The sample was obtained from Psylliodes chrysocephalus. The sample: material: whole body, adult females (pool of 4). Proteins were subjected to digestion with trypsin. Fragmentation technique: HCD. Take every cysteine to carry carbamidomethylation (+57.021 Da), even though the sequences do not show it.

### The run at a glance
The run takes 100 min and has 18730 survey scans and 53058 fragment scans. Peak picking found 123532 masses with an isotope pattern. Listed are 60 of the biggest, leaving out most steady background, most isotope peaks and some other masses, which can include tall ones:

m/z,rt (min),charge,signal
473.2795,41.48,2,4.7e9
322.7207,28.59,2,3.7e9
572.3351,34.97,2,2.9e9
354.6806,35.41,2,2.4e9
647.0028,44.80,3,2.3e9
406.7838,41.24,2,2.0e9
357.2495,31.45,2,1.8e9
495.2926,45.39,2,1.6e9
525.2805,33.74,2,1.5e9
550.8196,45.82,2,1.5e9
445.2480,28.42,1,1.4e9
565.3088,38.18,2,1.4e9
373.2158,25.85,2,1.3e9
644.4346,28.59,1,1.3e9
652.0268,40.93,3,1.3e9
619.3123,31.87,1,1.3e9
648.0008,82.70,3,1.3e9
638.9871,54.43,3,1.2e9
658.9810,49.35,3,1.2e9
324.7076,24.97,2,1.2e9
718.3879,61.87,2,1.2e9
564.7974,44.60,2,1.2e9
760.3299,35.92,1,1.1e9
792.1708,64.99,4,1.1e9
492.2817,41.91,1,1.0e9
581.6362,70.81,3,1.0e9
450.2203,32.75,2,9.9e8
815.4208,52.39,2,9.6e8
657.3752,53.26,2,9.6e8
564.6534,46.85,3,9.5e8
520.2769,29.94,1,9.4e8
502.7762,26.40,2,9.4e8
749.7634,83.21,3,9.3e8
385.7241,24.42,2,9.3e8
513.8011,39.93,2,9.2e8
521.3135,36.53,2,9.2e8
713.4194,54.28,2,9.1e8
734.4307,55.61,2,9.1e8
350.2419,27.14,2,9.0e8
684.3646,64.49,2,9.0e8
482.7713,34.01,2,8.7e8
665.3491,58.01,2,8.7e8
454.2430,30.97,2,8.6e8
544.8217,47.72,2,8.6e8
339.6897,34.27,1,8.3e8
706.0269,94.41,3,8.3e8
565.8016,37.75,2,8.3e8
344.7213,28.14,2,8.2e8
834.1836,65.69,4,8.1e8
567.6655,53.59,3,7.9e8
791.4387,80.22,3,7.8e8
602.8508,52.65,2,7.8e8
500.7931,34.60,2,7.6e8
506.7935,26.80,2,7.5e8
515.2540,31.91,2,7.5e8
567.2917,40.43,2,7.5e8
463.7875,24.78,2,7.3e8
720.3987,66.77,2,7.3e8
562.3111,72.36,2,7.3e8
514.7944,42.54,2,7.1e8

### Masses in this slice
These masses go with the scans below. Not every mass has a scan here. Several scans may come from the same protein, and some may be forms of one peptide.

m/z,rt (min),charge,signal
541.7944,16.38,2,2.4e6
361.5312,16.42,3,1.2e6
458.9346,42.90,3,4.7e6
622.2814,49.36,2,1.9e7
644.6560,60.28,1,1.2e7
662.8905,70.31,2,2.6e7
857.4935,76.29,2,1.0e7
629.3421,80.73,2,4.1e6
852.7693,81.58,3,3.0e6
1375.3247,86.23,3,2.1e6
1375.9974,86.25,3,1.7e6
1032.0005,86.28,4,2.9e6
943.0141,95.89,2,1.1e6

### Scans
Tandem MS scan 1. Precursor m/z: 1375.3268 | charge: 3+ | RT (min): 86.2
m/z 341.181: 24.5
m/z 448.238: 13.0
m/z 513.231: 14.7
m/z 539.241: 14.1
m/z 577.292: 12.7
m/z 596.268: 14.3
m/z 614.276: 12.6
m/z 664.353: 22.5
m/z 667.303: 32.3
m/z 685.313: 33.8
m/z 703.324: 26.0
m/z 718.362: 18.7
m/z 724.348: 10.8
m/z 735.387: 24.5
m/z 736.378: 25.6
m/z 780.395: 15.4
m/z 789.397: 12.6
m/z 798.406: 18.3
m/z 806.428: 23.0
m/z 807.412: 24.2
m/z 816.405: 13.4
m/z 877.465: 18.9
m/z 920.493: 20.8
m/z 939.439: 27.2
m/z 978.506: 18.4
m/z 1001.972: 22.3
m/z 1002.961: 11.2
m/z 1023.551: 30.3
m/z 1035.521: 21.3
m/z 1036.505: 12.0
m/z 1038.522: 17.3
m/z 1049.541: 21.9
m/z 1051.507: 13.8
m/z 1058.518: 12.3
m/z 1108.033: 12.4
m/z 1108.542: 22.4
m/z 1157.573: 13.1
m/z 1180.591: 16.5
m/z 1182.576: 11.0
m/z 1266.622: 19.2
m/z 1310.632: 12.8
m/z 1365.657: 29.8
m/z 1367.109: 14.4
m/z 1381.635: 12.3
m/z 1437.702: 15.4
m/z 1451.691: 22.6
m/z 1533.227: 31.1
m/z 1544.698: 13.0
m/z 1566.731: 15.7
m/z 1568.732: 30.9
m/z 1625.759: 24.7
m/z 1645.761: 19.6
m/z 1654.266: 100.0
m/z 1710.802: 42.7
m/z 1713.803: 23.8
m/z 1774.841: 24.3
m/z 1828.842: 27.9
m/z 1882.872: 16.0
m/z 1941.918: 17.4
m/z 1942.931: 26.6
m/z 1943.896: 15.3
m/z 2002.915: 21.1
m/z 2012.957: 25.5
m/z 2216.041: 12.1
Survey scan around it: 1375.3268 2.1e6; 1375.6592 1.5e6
What each peak is: 448.238 -> y4; 577.292 -> y5; 724.348 -> y6; 939.439 -> y8; 1038.522 -> y9; 1266.622 -> y11; 1381.635 -> y12; 1544.698 -> y13; 2002.915 -> y17; 1001.972 -> y17++; 1051.507 -> y18++; 1108.033 -> y19++; 1157.573 -> y20++; 1451.691 -> y25++; 1533.227 -> y26++; 1568.732 -> y27++; 1625.759 -> y28++; 1654.266 -> y29++; 1710.802 -> y30++; 1774.841 -> y32++; 1882.872 -> y34++; 703.324 -> b8; 816.405 -> b9; 1058.518 -> b12; 1645.761 -> y29-NH3++; 341.181 -> b4-H2O; 614.276 -> b7-H2O; 685.313 -> b8-H2O; 798.406 -> b9-H2O; 1108.542 -> y19++ isotope
Possible sequences:
#1 TASVSEGAIGNAYSCLLDVLVSENKYDEVVNTFEEATK isolated at M+1, probability 99%
Source protein: PROP1-like PPR domain-containing protein (PSYICH_LOCUS3063, A0A9P0CKM2)

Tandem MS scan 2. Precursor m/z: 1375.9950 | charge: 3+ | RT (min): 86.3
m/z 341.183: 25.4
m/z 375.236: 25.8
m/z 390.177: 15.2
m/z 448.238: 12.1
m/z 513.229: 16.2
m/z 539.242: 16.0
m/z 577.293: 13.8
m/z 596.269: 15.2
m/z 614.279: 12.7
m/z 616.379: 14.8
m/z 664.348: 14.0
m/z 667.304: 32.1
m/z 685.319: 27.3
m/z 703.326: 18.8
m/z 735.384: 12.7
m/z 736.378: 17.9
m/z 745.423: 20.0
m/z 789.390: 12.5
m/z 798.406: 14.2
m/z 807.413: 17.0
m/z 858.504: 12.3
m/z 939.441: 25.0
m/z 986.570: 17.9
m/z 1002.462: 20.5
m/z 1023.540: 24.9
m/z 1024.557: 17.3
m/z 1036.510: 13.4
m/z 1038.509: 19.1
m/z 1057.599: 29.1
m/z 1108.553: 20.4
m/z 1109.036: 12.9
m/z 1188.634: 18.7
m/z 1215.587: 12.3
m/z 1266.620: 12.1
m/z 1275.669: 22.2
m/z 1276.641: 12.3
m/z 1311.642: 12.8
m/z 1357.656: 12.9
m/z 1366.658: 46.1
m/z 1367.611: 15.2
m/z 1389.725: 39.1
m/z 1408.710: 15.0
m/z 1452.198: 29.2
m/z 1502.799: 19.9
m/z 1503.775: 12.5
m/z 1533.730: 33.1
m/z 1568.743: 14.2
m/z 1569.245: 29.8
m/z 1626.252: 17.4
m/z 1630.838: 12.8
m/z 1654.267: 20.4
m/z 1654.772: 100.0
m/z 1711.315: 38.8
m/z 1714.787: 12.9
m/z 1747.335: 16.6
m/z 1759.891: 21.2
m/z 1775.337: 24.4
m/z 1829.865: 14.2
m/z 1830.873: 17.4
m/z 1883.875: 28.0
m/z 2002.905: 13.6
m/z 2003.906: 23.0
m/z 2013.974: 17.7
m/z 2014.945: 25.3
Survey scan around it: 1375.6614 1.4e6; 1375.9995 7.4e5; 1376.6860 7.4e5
What each peak is: 448.238 -> y4; 577.293 -> y5; 939.441 -> y8; 1038.509 -> y9; 1266.620 -> y11; 2003.906 -> y17; 1002.462 -> y17++; 1108.553 -> y19++; 1215.587 -> y21++; 1452.198 -> y25++; 1533.730 -> y26++; 1569.245 -> y27++; 1626.252 -> y28++; 1654.772 -> y29++; 1711.315 -> y30++; 1775.337 -> y32++; 703.326 -> b8; 1830.873 -> y33-H2O++; 341.183 -> b4-H2O; 614.279 -> b7-H2O; 685.319 -> b8-H2O; 798.406 -> b9-H2O; 1829.865 -> b34-H2O++
Possible sequences:
#1 TASVSEGAIGNAYSCLLDVLVSEN[+0.9840]KYDEVVNTFEEATK isolated at M+2, probability 90%
Source protein: PROP1-like PPR domain-containing protein (PSYICH_LOCUS3063, A0A9P0CKM2)

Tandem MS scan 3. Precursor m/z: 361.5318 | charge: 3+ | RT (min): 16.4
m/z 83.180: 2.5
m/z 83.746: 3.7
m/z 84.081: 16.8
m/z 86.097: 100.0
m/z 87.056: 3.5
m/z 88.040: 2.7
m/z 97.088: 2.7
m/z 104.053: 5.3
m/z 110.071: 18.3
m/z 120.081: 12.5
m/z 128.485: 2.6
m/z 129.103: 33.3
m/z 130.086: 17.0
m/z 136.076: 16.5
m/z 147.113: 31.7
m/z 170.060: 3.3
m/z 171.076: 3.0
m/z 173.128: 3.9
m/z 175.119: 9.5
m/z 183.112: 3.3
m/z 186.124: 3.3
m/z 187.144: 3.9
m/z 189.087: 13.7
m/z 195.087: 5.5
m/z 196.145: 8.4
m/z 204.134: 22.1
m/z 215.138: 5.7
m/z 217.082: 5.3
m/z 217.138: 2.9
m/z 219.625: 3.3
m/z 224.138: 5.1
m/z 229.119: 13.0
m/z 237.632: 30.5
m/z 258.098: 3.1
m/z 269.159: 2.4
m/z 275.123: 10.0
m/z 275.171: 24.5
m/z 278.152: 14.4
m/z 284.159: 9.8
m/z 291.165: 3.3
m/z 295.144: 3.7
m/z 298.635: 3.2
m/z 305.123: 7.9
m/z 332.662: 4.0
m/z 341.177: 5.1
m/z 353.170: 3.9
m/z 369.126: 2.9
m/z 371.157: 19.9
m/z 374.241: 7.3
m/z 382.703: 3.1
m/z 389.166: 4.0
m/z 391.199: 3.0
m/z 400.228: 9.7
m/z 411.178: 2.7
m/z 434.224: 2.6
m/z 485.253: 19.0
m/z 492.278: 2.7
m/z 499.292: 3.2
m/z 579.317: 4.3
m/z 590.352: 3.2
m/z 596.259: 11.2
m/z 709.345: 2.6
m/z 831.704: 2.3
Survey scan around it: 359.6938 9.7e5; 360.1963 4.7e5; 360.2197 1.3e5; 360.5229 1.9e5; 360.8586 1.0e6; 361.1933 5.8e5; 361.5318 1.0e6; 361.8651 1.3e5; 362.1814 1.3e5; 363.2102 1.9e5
What each peak is: 147.113 -> y1; 204.134 -> y2; 275.171 -> y3; 374.241 -> y4; 485.253 -> y9++; 411.178 -> b3; 596.259 -> b5; 298.635 -> b5++; 709.345 -> b6; 129.103 -> y1-H2O; 130.086 -> y1-NH3; 186.124 -> y2-H2O; 84.081 -> imm. K-NH3; 86.097 -> imm. L/I; 87.056 -> imm. N; 110.071 -> imm. H
Possible sequences:
#1 LCHANLVAGK, probability 99%
Source protein: PROP1-like PPR domain-containing protein (PSYICH_LOCUS3063, A0A9P0CKM2)

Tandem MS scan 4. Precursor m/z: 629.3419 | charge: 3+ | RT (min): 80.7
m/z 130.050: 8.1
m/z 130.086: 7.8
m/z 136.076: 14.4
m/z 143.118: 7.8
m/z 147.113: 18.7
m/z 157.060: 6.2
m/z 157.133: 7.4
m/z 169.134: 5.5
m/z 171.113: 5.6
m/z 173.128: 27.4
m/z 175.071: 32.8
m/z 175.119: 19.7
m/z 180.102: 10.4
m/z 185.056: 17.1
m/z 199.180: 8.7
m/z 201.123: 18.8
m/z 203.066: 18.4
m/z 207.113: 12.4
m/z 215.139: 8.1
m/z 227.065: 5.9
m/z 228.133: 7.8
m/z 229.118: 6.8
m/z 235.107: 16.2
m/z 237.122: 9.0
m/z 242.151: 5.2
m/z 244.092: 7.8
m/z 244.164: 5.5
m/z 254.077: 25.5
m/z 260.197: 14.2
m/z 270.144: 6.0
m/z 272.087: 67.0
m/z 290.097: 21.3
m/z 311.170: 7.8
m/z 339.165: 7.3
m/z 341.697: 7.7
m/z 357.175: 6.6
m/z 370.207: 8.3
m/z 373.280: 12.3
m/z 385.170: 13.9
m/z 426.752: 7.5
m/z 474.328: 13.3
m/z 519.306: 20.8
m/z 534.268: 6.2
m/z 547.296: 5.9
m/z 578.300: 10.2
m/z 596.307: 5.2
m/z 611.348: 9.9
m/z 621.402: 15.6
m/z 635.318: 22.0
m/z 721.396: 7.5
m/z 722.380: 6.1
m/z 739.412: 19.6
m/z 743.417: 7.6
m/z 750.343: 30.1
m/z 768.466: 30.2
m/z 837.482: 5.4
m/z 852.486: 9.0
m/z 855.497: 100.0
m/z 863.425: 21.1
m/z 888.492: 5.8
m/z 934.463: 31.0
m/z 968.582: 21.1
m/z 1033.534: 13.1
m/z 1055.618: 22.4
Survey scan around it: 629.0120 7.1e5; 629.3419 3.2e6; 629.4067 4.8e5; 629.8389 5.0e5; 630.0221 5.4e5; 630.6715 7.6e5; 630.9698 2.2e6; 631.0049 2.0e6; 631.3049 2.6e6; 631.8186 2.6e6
What each peak is: 175.119 -> y1; 534.268 -> y4; 635.318 -> y5; 750.343 -> y6; 863.425 -> y7; 934.463 -> y8; 1033.534 -> y9; 611.348 -> b7; 739.412 -> b9; 852.486 -> b10; 339.165 -> b4-NH3; 721.396 -> b9-H2O; 722.380 -> b9-NH3; 228.133 -> AGV internal; 242.151 -> AGL internal
Possible sequences:
#1 QAGVLAAAGLVAIDTMIDR isolated at M+1, probability 90%
Source protein: Aromatic amino acid beta-eliminating lyase/threonine aldolase domain-containing protein (PSYICH_LOCUS7012, A0A9P0CUS0)

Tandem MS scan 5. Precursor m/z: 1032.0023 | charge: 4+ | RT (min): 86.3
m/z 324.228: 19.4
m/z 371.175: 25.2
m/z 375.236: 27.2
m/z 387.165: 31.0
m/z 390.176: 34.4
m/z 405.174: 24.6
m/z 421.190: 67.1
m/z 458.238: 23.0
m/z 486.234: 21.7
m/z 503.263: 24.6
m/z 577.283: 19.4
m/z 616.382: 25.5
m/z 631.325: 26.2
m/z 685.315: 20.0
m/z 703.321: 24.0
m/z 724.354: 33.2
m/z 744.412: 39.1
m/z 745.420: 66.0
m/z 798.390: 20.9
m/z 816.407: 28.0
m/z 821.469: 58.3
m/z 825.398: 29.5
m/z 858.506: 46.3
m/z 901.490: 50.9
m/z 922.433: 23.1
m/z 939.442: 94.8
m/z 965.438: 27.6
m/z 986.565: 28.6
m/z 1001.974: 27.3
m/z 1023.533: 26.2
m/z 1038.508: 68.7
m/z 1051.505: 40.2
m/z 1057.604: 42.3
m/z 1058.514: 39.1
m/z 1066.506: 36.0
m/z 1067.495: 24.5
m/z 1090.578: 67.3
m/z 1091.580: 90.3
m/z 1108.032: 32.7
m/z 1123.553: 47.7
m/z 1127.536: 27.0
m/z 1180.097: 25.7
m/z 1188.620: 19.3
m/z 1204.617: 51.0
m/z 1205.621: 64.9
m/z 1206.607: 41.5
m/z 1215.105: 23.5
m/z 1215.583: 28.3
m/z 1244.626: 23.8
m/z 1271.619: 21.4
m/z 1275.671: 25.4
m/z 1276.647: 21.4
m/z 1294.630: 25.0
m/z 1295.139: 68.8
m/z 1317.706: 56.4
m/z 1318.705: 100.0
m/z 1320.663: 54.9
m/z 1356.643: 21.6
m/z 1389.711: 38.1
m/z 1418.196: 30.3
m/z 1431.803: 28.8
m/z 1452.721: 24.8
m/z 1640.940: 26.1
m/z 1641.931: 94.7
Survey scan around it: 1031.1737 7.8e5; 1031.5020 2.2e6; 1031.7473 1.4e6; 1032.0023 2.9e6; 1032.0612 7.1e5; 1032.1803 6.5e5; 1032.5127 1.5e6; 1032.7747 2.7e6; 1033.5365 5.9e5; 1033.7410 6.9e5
What each peak is: 577.283 -> y5; 724.354 -> y6; 825.398 -> y7; 939.442 -> y8; 1038.508 -> y9; 1001.974 -> y17++; 1051.505 -> y18++; 1108.032 -> y19++; 1215.105 -> y21++; 1271.619 -> y22++; 703.321 -> b8; 816.407 -> b9; 1058.514 -> b12; 922.433 -> y8-NH3; 685.315 -> b8-H2O; 798.390 -> b9-H2O
Possible sequences:
#1 TASVSEGAIGNAYSCLLDVLVSENKYDEVVNTFEEATK isolated at M+2, probability 90%
Source protein: PROP1-like PPR domain-containing protein (PSYICH_LOCUS3063, A0A9P0CKM2)

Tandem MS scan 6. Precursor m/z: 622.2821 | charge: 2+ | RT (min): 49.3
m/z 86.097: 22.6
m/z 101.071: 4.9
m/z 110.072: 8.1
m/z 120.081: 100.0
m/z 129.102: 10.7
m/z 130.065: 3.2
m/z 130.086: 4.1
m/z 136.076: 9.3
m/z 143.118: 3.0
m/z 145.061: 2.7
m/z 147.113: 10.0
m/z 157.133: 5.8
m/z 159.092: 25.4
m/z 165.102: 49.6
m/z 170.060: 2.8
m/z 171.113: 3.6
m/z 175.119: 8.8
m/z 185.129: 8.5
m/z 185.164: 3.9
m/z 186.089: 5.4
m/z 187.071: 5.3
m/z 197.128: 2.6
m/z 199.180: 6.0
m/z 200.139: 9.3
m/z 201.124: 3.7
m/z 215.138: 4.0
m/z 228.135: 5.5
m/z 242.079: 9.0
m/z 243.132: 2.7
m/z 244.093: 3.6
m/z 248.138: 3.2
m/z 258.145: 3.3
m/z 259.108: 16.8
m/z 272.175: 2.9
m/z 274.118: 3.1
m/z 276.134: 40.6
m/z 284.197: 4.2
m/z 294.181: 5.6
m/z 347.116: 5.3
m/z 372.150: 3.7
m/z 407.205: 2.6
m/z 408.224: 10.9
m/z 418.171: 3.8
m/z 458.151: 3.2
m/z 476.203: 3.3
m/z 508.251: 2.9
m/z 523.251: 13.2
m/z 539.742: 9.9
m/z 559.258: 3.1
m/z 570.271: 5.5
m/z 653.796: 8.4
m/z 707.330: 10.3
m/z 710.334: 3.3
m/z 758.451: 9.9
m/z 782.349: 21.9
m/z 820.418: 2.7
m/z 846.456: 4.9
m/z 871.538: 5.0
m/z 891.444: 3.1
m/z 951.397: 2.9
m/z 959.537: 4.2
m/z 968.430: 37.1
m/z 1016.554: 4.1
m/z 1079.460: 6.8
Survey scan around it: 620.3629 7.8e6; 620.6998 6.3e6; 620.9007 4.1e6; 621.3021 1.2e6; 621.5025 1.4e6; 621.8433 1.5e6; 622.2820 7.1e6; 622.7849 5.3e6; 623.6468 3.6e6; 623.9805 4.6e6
What each peak is: 147.113 -> y1; 294.181 -> y2; 408.224 -> y3; 523.251 -> y4; 782.349 -> y6; 968.430 -> y7; 276.134 -> b2; 129.102 -> y1-H2O; 130.086 -> y1-NH3; 951.397 -> y7-NH3; 476.203 -> y7-NH3++; 539.742 -> y8-H2O++; 259.108 -> b2-NH3; 248.138 -> a2; 347.116 -> WC internal; 101.071 -> imm. Q; 120.081 -> imm. F; 159.092 -> imm. W
Possible sequences:
#1 FQWCVDNFK, probability 99%
Source protein: PROP1-like PPR domain-containing protein (PSYICH_LOCUS3063, A0A9P0CKM2)
Likely co-fragmented peptide: DAGQISGLNVLR (2+, m/z 621.84): 175.119 -> y1; 187.071 -> b2; 244.093 -> b3; 372.150 -> b4; 758.451 -> y7; 871.538 -> y8

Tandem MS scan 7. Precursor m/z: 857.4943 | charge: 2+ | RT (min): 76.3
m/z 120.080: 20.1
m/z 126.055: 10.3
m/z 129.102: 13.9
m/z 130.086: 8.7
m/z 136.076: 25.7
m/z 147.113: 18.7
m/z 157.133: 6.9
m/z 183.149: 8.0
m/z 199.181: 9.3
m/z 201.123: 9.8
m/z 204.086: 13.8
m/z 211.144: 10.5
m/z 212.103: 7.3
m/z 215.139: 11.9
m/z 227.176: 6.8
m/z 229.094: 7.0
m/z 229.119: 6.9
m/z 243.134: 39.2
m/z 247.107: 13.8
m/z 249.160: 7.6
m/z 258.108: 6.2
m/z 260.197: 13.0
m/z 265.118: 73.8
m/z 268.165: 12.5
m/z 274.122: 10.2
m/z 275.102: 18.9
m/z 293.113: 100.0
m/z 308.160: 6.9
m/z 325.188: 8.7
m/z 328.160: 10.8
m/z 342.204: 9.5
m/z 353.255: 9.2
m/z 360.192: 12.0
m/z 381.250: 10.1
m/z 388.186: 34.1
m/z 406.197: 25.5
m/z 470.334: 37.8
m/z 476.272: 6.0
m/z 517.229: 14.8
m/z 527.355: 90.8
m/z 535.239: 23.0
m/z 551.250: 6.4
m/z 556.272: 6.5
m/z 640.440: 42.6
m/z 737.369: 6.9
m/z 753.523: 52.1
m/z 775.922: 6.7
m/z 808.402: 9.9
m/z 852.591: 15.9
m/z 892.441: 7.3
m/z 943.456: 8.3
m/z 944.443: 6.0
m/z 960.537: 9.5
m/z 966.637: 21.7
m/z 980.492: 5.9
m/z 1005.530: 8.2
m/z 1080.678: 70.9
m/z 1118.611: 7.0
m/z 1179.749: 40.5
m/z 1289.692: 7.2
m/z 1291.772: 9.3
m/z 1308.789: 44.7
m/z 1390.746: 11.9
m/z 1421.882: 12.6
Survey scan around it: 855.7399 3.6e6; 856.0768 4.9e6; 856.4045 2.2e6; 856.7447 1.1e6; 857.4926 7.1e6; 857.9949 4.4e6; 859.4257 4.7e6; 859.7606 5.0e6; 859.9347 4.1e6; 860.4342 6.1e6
What each peak is: 147.113 -> y1; 260.197 -> y2; 470.334 -> y4; 527.355 -> y5; 640.440 -> y6; 753.523 -> y7; 852.591 -> y8; 966.637 -> y9; 1080.678 -> y10; 1179.749 -> y11; 1308.789 -> y12; 1421.882 -> y13; 293.113 -> b2; 406.197 -> b3; 535.239 -> b4; 129.102 -> y1-H2O; 130.086 -> y1-NH3; 1291.772 -> y12-NH3; 275.102 -> b2-H2O; 388.186 -> b3-H2O; 517.229 -> b4-H2O; 943.456 -> b8-H2O; 944.443 -> b8-NH3; 265.118 -> a2; 183.149 -> PL-CO internal; 199.181 -> LL-CO internal; 201.123 -> EV-CO internal; 211.144 -> PL internal; 215.139 -> IE-CO internal; 227.176 -> LL internal; 229.094 -> NN internal; 229.119 -> EV internal; 243.134 -> IE internal; 268.165 -> LGP internal; 328.160 -> VNN internal; 342.204 -> IEV internal; 381.250 -> LLGP internal; 136.076 -> imm. Y
Possible sequences:
#1 EYIEVNNVLLGPLIK, probability 99%
Source protein: PROP1-like PPR domain-containing protein (PSYICH_LOCUS3063, A0A9P0CKM2)

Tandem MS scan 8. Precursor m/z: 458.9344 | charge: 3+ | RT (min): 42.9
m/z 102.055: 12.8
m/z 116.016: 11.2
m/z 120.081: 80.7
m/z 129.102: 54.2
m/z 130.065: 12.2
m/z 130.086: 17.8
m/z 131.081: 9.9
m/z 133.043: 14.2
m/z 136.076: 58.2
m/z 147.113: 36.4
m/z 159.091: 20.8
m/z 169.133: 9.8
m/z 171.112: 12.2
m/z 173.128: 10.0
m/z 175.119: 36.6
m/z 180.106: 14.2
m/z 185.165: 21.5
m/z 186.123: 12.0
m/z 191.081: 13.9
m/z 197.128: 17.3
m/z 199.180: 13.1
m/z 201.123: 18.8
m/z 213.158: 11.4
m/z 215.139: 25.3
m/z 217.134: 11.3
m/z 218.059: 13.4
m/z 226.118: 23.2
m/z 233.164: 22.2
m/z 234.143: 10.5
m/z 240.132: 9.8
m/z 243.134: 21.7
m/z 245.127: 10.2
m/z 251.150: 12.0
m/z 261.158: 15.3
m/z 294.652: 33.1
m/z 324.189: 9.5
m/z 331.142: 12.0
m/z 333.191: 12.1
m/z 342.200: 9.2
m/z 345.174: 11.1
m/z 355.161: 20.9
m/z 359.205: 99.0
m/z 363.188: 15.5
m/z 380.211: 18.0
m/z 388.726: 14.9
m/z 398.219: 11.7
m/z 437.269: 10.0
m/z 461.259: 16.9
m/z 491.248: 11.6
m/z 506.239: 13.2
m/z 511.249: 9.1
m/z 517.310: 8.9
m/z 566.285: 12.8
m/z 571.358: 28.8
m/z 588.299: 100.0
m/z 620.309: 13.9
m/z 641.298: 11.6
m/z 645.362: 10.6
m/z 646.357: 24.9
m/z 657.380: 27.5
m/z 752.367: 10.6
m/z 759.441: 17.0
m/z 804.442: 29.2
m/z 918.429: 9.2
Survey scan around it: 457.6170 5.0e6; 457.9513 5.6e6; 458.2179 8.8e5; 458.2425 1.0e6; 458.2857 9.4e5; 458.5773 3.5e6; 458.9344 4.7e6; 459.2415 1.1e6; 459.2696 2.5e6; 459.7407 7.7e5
What each peak is: 175.119 -> y1; 359.205 -> y3; 180.106 -> y3++; 571.358 -> y5; 171.112 -> b2; 804.442 -> b7; 245.127 -> y2-NH3; 506.239 -> PFNF internal; 120.081 -> imm. F
Possible sequences:
#1 LGKPFNFIVPSR, probability 90%
Source protein: PROP1-like PPR domain-containing protein (PSYICH_LOCUS3063, A0A9P0CKM2)
Likely co-fragmented peptide: ELVIGCLPQESK (3+, m/z 458.24): 147.113 -> y1; 234.143 -> y2; 243.134 -> b2; 342.200 -> b3; 363.188 -> y3; 491.248 -> y4; 588.299 -> y5

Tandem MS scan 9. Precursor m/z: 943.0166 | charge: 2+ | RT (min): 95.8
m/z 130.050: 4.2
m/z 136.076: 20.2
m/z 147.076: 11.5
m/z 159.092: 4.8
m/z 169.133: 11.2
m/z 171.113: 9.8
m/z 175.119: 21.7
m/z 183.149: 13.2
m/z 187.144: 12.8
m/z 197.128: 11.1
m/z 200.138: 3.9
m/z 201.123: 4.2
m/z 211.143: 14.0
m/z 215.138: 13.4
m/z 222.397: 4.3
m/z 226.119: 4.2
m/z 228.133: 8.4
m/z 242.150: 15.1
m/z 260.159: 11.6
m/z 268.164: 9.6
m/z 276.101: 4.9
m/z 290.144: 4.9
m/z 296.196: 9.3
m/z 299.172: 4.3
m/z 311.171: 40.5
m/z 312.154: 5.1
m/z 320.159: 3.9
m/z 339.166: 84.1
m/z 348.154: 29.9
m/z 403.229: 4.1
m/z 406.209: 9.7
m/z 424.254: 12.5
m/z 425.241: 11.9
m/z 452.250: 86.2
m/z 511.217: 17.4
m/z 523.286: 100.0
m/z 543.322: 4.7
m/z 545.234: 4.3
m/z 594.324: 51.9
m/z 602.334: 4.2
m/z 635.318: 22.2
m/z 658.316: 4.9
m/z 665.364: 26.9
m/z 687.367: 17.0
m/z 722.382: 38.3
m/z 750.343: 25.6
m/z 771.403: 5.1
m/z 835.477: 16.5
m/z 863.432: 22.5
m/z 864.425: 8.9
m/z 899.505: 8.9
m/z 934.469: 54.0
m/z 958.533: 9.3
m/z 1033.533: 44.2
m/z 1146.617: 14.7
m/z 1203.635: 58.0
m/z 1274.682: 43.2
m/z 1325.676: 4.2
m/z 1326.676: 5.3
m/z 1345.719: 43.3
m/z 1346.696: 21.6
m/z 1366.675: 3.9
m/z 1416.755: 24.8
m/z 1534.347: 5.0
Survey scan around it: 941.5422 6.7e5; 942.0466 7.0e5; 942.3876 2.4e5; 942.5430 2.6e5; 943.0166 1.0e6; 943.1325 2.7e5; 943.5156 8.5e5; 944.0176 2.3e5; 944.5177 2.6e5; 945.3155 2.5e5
What each peak is: 175.119 -> y1; 290.144 -> y2; 403.229 -> y3; 635.318 -> y5; 750.343 -> y6; 863.432 -> y7; 934.469 -> y8; 1033.533 -> y9; 1146.617 -> y10; 1203.635 -> y11; 602.334 -> y11++; 1274.682 -> y12; 1345.719 -> y13; 1416.755 -> y14; 339.166 -> b4-NH3; 452.250 -> b5-NH3; 523.286 -> b6-NH3; 594.324 -> b7-NH3; 665.364 -> b8-NH3; 722.382 -> b9-NH3; 835.477 -> b10-NH3; 171.113 -> GL internal; 228.133 -> AGV internal; 242.150 -> AGL internal
Possible sequences:
#1 QAGVLAAAGLVAIDTMIDR, probability 98%
Source protein: Aromatic amino acid beta-eliminating lyase/threonine aldolase domain-containing protein (PSYICH_LOCUS7012, A0A9P0CUS0)

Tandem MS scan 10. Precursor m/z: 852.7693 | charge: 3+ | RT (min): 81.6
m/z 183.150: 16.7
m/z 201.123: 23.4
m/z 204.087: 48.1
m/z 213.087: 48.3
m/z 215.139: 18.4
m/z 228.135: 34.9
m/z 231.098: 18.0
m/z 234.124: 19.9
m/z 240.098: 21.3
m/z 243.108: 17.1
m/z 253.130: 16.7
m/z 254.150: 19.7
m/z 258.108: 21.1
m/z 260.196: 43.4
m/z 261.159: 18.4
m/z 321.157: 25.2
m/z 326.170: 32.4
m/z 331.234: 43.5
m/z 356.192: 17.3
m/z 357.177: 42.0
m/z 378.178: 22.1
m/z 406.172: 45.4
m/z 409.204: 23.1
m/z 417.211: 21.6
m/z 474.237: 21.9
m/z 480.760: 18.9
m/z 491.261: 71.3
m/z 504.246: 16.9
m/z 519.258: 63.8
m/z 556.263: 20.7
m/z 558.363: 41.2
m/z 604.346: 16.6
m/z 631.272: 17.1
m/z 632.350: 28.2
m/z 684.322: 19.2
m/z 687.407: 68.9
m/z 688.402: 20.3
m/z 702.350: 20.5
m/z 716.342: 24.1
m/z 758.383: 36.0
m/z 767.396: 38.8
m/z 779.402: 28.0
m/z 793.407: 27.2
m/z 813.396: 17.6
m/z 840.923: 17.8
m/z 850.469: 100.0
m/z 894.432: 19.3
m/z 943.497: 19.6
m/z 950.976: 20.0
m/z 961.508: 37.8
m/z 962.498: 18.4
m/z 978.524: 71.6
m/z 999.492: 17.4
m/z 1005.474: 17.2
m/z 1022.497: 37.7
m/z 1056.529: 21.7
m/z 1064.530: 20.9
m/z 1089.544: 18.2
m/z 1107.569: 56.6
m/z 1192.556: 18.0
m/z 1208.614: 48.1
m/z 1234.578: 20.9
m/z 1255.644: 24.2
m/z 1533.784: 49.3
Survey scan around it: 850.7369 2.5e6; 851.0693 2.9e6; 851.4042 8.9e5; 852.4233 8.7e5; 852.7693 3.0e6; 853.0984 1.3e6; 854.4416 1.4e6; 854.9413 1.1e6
What each peak is: 260.196 -> y2; 331.234 -> y3; 558.363 -> y5; 687.407 -> y6; 850.469 -> y7; 978.524 -> y8; 1107.569 -> y9; 1208.614 -> y10; 1533.784 -> y13; 767.396 -> y13++; 840.923 -> y14++; 406.172 -> b5; 519.258 -> b6; 632.350 -> b7; 1022.497 -> b10; 1234.578 -> b12; 961.508 -> y8-NH3; 480.760 -> y8-H2O++; 758.383 -> y13-H2O++; 1005.474 -> b10-NH3; 378.178 -> a5; 491.261 -> a6; 604.346 -> a7; 213.087 -> PD internal; 215.139 -> LT internal; 228.135 -> NL internal; 231.098 -> TE internal; 240.098 -> EQ-H2O internal; 258.108 -> EQ internal; 326.170 -> PDL internal; 357.177 -> LEN internal; 504.246 -> LENF internal; 556.263 -> PDLTE internal; 684.322 -> PDLTEQ internal
Possible sequences:
#1 GGAYGILENFPDLTEQYENLAIK isolated at M+1, probability 90%
Source protein: PROP1-like PPR domain-containing protein (PSYICH_LOCUS3063, A0A9P0CKM2)

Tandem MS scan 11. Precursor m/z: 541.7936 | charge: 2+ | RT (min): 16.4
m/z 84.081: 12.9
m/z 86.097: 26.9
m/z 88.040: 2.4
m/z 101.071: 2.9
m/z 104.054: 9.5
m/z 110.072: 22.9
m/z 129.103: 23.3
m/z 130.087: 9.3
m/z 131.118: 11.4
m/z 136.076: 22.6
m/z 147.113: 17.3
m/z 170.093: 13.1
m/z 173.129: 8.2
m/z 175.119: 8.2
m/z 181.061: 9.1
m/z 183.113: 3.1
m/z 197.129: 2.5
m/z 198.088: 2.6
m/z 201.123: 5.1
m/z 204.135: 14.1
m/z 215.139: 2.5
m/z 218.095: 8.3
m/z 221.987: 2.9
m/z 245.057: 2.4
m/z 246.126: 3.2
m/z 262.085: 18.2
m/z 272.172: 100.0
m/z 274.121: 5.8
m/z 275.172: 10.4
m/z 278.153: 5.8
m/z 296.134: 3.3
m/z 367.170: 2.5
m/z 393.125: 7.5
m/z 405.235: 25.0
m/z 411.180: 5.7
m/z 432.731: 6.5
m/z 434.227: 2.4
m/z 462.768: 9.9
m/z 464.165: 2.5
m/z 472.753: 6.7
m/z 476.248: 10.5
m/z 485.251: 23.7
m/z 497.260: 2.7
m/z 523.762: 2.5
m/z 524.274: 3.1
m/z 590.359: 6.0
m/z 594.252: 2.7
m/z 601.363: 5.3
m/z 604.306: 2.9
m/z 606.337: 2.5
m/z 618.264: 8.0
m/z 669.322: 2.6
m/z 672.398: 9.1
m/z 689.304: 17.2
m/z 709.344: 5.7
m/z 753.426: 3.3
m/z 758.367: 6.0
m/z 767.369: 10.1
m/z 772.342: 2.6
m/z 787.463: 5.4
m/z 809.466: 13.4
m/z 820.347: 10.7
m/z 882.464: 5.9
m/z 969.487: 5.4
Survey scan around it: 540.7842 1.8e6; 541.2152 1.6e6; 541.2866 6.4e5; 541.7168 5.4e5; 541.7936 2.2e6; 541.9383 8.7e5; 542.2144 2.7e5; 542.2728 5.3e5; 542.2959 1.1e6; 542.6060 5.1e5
Same neutral mass as scan 3, at another charge and at about the same time. Recurring here: that scan's b3, b6, y1, y2, y3 and y9++.
What each peak is: 147.113 -> y1; 204.135 -> y2; 275.172 -> y3; 601.363 -> y6; 672.398 -> y7; 809.466 -> y8; 405.235 -> y8++; 969.487 -> y9; 485.251 -> y9++; 274.121 -> b2; 411.180 -> b3; 709.344 -> b6; 129.103 -> y1-H2O; 130.087 -> y1-NH3; 246.126 -> a2; 84.081 -> imm. K-NH3; 86.097 -> imm. L/I; 110.072 -> imm. H
Possible sequences:
#1 LCHANLVAGK, probability 99%
Source protein: PROP1-like PPR domain-containing protein (PSYICH_LOCUS3063, A0A9P0CKM2)
Likely co-fragmented peptide: KQDEVSAVYQNQSK (3+, m/z 541.94): 476.248 -> y4; 604.306 -> y5; 758.367 -> b7; 767.369 -> y6

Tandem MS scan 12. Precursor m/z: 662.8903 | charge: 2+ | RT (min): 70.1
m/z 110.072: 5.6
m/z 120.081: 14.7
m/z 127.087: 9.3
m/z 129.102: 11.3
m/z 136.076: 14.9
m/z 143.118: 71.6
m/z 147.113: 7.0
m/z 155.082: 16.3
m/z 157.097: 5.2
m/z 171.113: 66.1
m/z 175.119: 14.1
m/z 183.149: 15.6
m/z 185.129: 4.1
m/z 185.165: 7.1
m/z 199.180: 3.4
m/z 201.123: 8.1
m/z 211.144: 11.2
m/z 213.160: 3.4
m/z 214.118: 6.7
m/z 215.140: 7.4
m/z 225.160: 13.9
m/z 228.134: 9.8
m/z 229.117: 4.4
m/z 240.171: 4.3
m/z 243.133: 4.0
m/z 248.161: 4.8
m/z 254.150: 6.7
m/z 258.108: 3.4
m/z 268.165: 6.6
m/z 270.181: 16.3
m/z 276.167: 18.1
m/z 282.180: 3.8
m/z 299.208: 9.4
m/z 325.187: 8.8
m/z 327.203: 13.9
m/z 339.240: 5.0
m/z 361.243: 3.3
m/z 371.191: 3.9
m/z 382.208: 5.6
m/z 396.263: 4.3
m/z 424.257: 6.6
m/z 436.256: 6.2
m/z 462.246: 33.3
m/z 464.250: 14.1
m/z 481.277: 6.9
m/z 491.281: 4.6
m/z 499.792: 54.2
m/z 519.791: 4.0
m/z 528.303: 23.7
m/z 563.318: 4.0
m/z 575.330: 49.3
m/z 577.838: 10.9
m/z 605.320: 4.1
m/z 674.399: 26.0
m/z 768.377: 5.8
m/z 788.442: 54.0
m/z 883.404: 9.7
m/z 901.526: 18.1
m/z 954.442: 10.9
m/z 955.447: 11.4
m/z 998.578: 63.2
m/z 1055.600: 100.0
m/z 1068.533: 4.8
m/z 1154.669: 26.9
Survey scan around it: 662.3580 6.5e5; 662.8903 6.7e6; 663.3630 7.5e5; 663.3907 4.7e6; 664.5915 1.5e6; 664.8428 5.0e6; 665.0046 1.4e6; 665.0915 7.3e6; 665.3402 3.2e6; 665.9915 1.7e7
What each peak is: 175.119 -> y1; 276.167 -> y2; 462.246 -> y3; 575.330 -> y4; 674.399 -> y5; 788.442 -> y6; 901.526 -> y7; 998.578 -> y8; 499.792 -> y8++; 1055.600 -> y9; 528.303 -> y9++; 1154.669 -> y10; 577.838 -> y10++; 171.113 -> b2; 270.181 -> b3; 327.203 -> b4; 424.257 -> b5; 491.281 -> y8-NH3++; 519.791 -> y9-NH3++; 143.118 -> a2; 299.208 -> a4; 396.263 -> a5; 127.087 -> GP-CO internal; 129.102 -> VG-CO internal; 155.082 -> GP internal; 157.097 -> VG internal; 183.149 -> PL-CO internal; 185.165 -> IV-CO internal; 211.144 -> PL internal; 213.160 -> IV internal; 214.118 -> NV internal; 228.134 -> LN internal; 254.150 -> VGP internal; 268.165 -> GPL internal; 325.187 -> PLN internal; 382.208 -> GPLN internal
Possible sequences:
#1 GIVGPLNVLWTR, probability 99%
Source protein: PROP1-like PPR domain-containing protein (PSYICH_LOCUS3063, A0A9P0CKM2)

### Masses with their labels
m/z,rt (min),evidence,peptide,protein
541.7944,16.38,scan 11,LCHANLVAGK,PROP1-like PPR domain-containing protein (A0A9P0CKM2)
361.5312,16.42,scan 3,LCHANLVAGK,PROP1-like PPR domain-containing protein (A0A9P0CKM2)
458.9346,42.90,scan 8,LGKPFNFIVPSR,PROP1-like PPR domain-containing protein (A0A9P0CKM2)
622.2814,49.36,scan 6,FQWCVDNFK,PROP1-like PPR domain-containing protein (A0A9P0CKM2)
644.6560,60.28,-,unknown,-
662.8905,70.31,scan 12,GIVGPLNVLWTR,PROP1-like PPR domain-containing protein (A0A9P0CKM2)
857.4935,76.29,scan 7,EYIEVNNVLLGPLIK,PROP1-like PPR domain-containing protein (A0A9P0CKM2)
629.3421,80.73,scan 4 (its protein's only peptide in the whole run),QAGVLAAAGLVAIDTMIDR isolated at M+1,Aromatic amino acid beta-eliminating lyase/threonine aldolase domain-containing protein (A0A9P0CUS0) (rests on one peptide)
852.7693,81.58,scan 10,GGAYGILENFPDLTEQYENLAIK isolated at M+1,PROP1-like PPR domain-containing protein (A0A9P0CKM2)
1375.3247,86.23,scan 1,TASVSEGAIGNAYSCLLDVLVSENKYDEVVNTFEEATK isolated at M+1,PROP1-like PPR domain-containing protein (A0A9P0CKM2)
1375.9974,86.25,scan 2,TASVSEGAIGNAYSCLLDVLVSEN[+0.9840]KYDEVVNTFEEATK isolated at M+2,PROP1-like PPR domain-containing protein (A0A9P0CKM2)
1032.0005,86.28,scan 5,TASVSEGAIGNAYSCLLDVLVSENKYDEVVNTFEEATK isolated at M+2,PROP1-like PPR domain-containing protein (A0A9P0CKM2)
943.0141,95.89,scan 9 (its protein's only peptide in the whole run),QAGVLAAAGLVAIDTMIDR,Aromatic amino acid beta-eliminating lyase/threonine aldolase domain-containing protein (A0A9P0CUS0) (rests on one peptide)

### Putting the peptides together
- Scans 1, 2, 3, 5, 6, 7, 8, 10, 11 and 12: 7 peptides of PROP1-like PPR domain-containing protein (PSYICH_LOCUS3063, A0A9P0CKM2). These scans cover residues 818-832, 847-855, 1137-1146, 1176-1198, 1203-1214, 1265-1302 and 1324-1335 of its 1349 residues.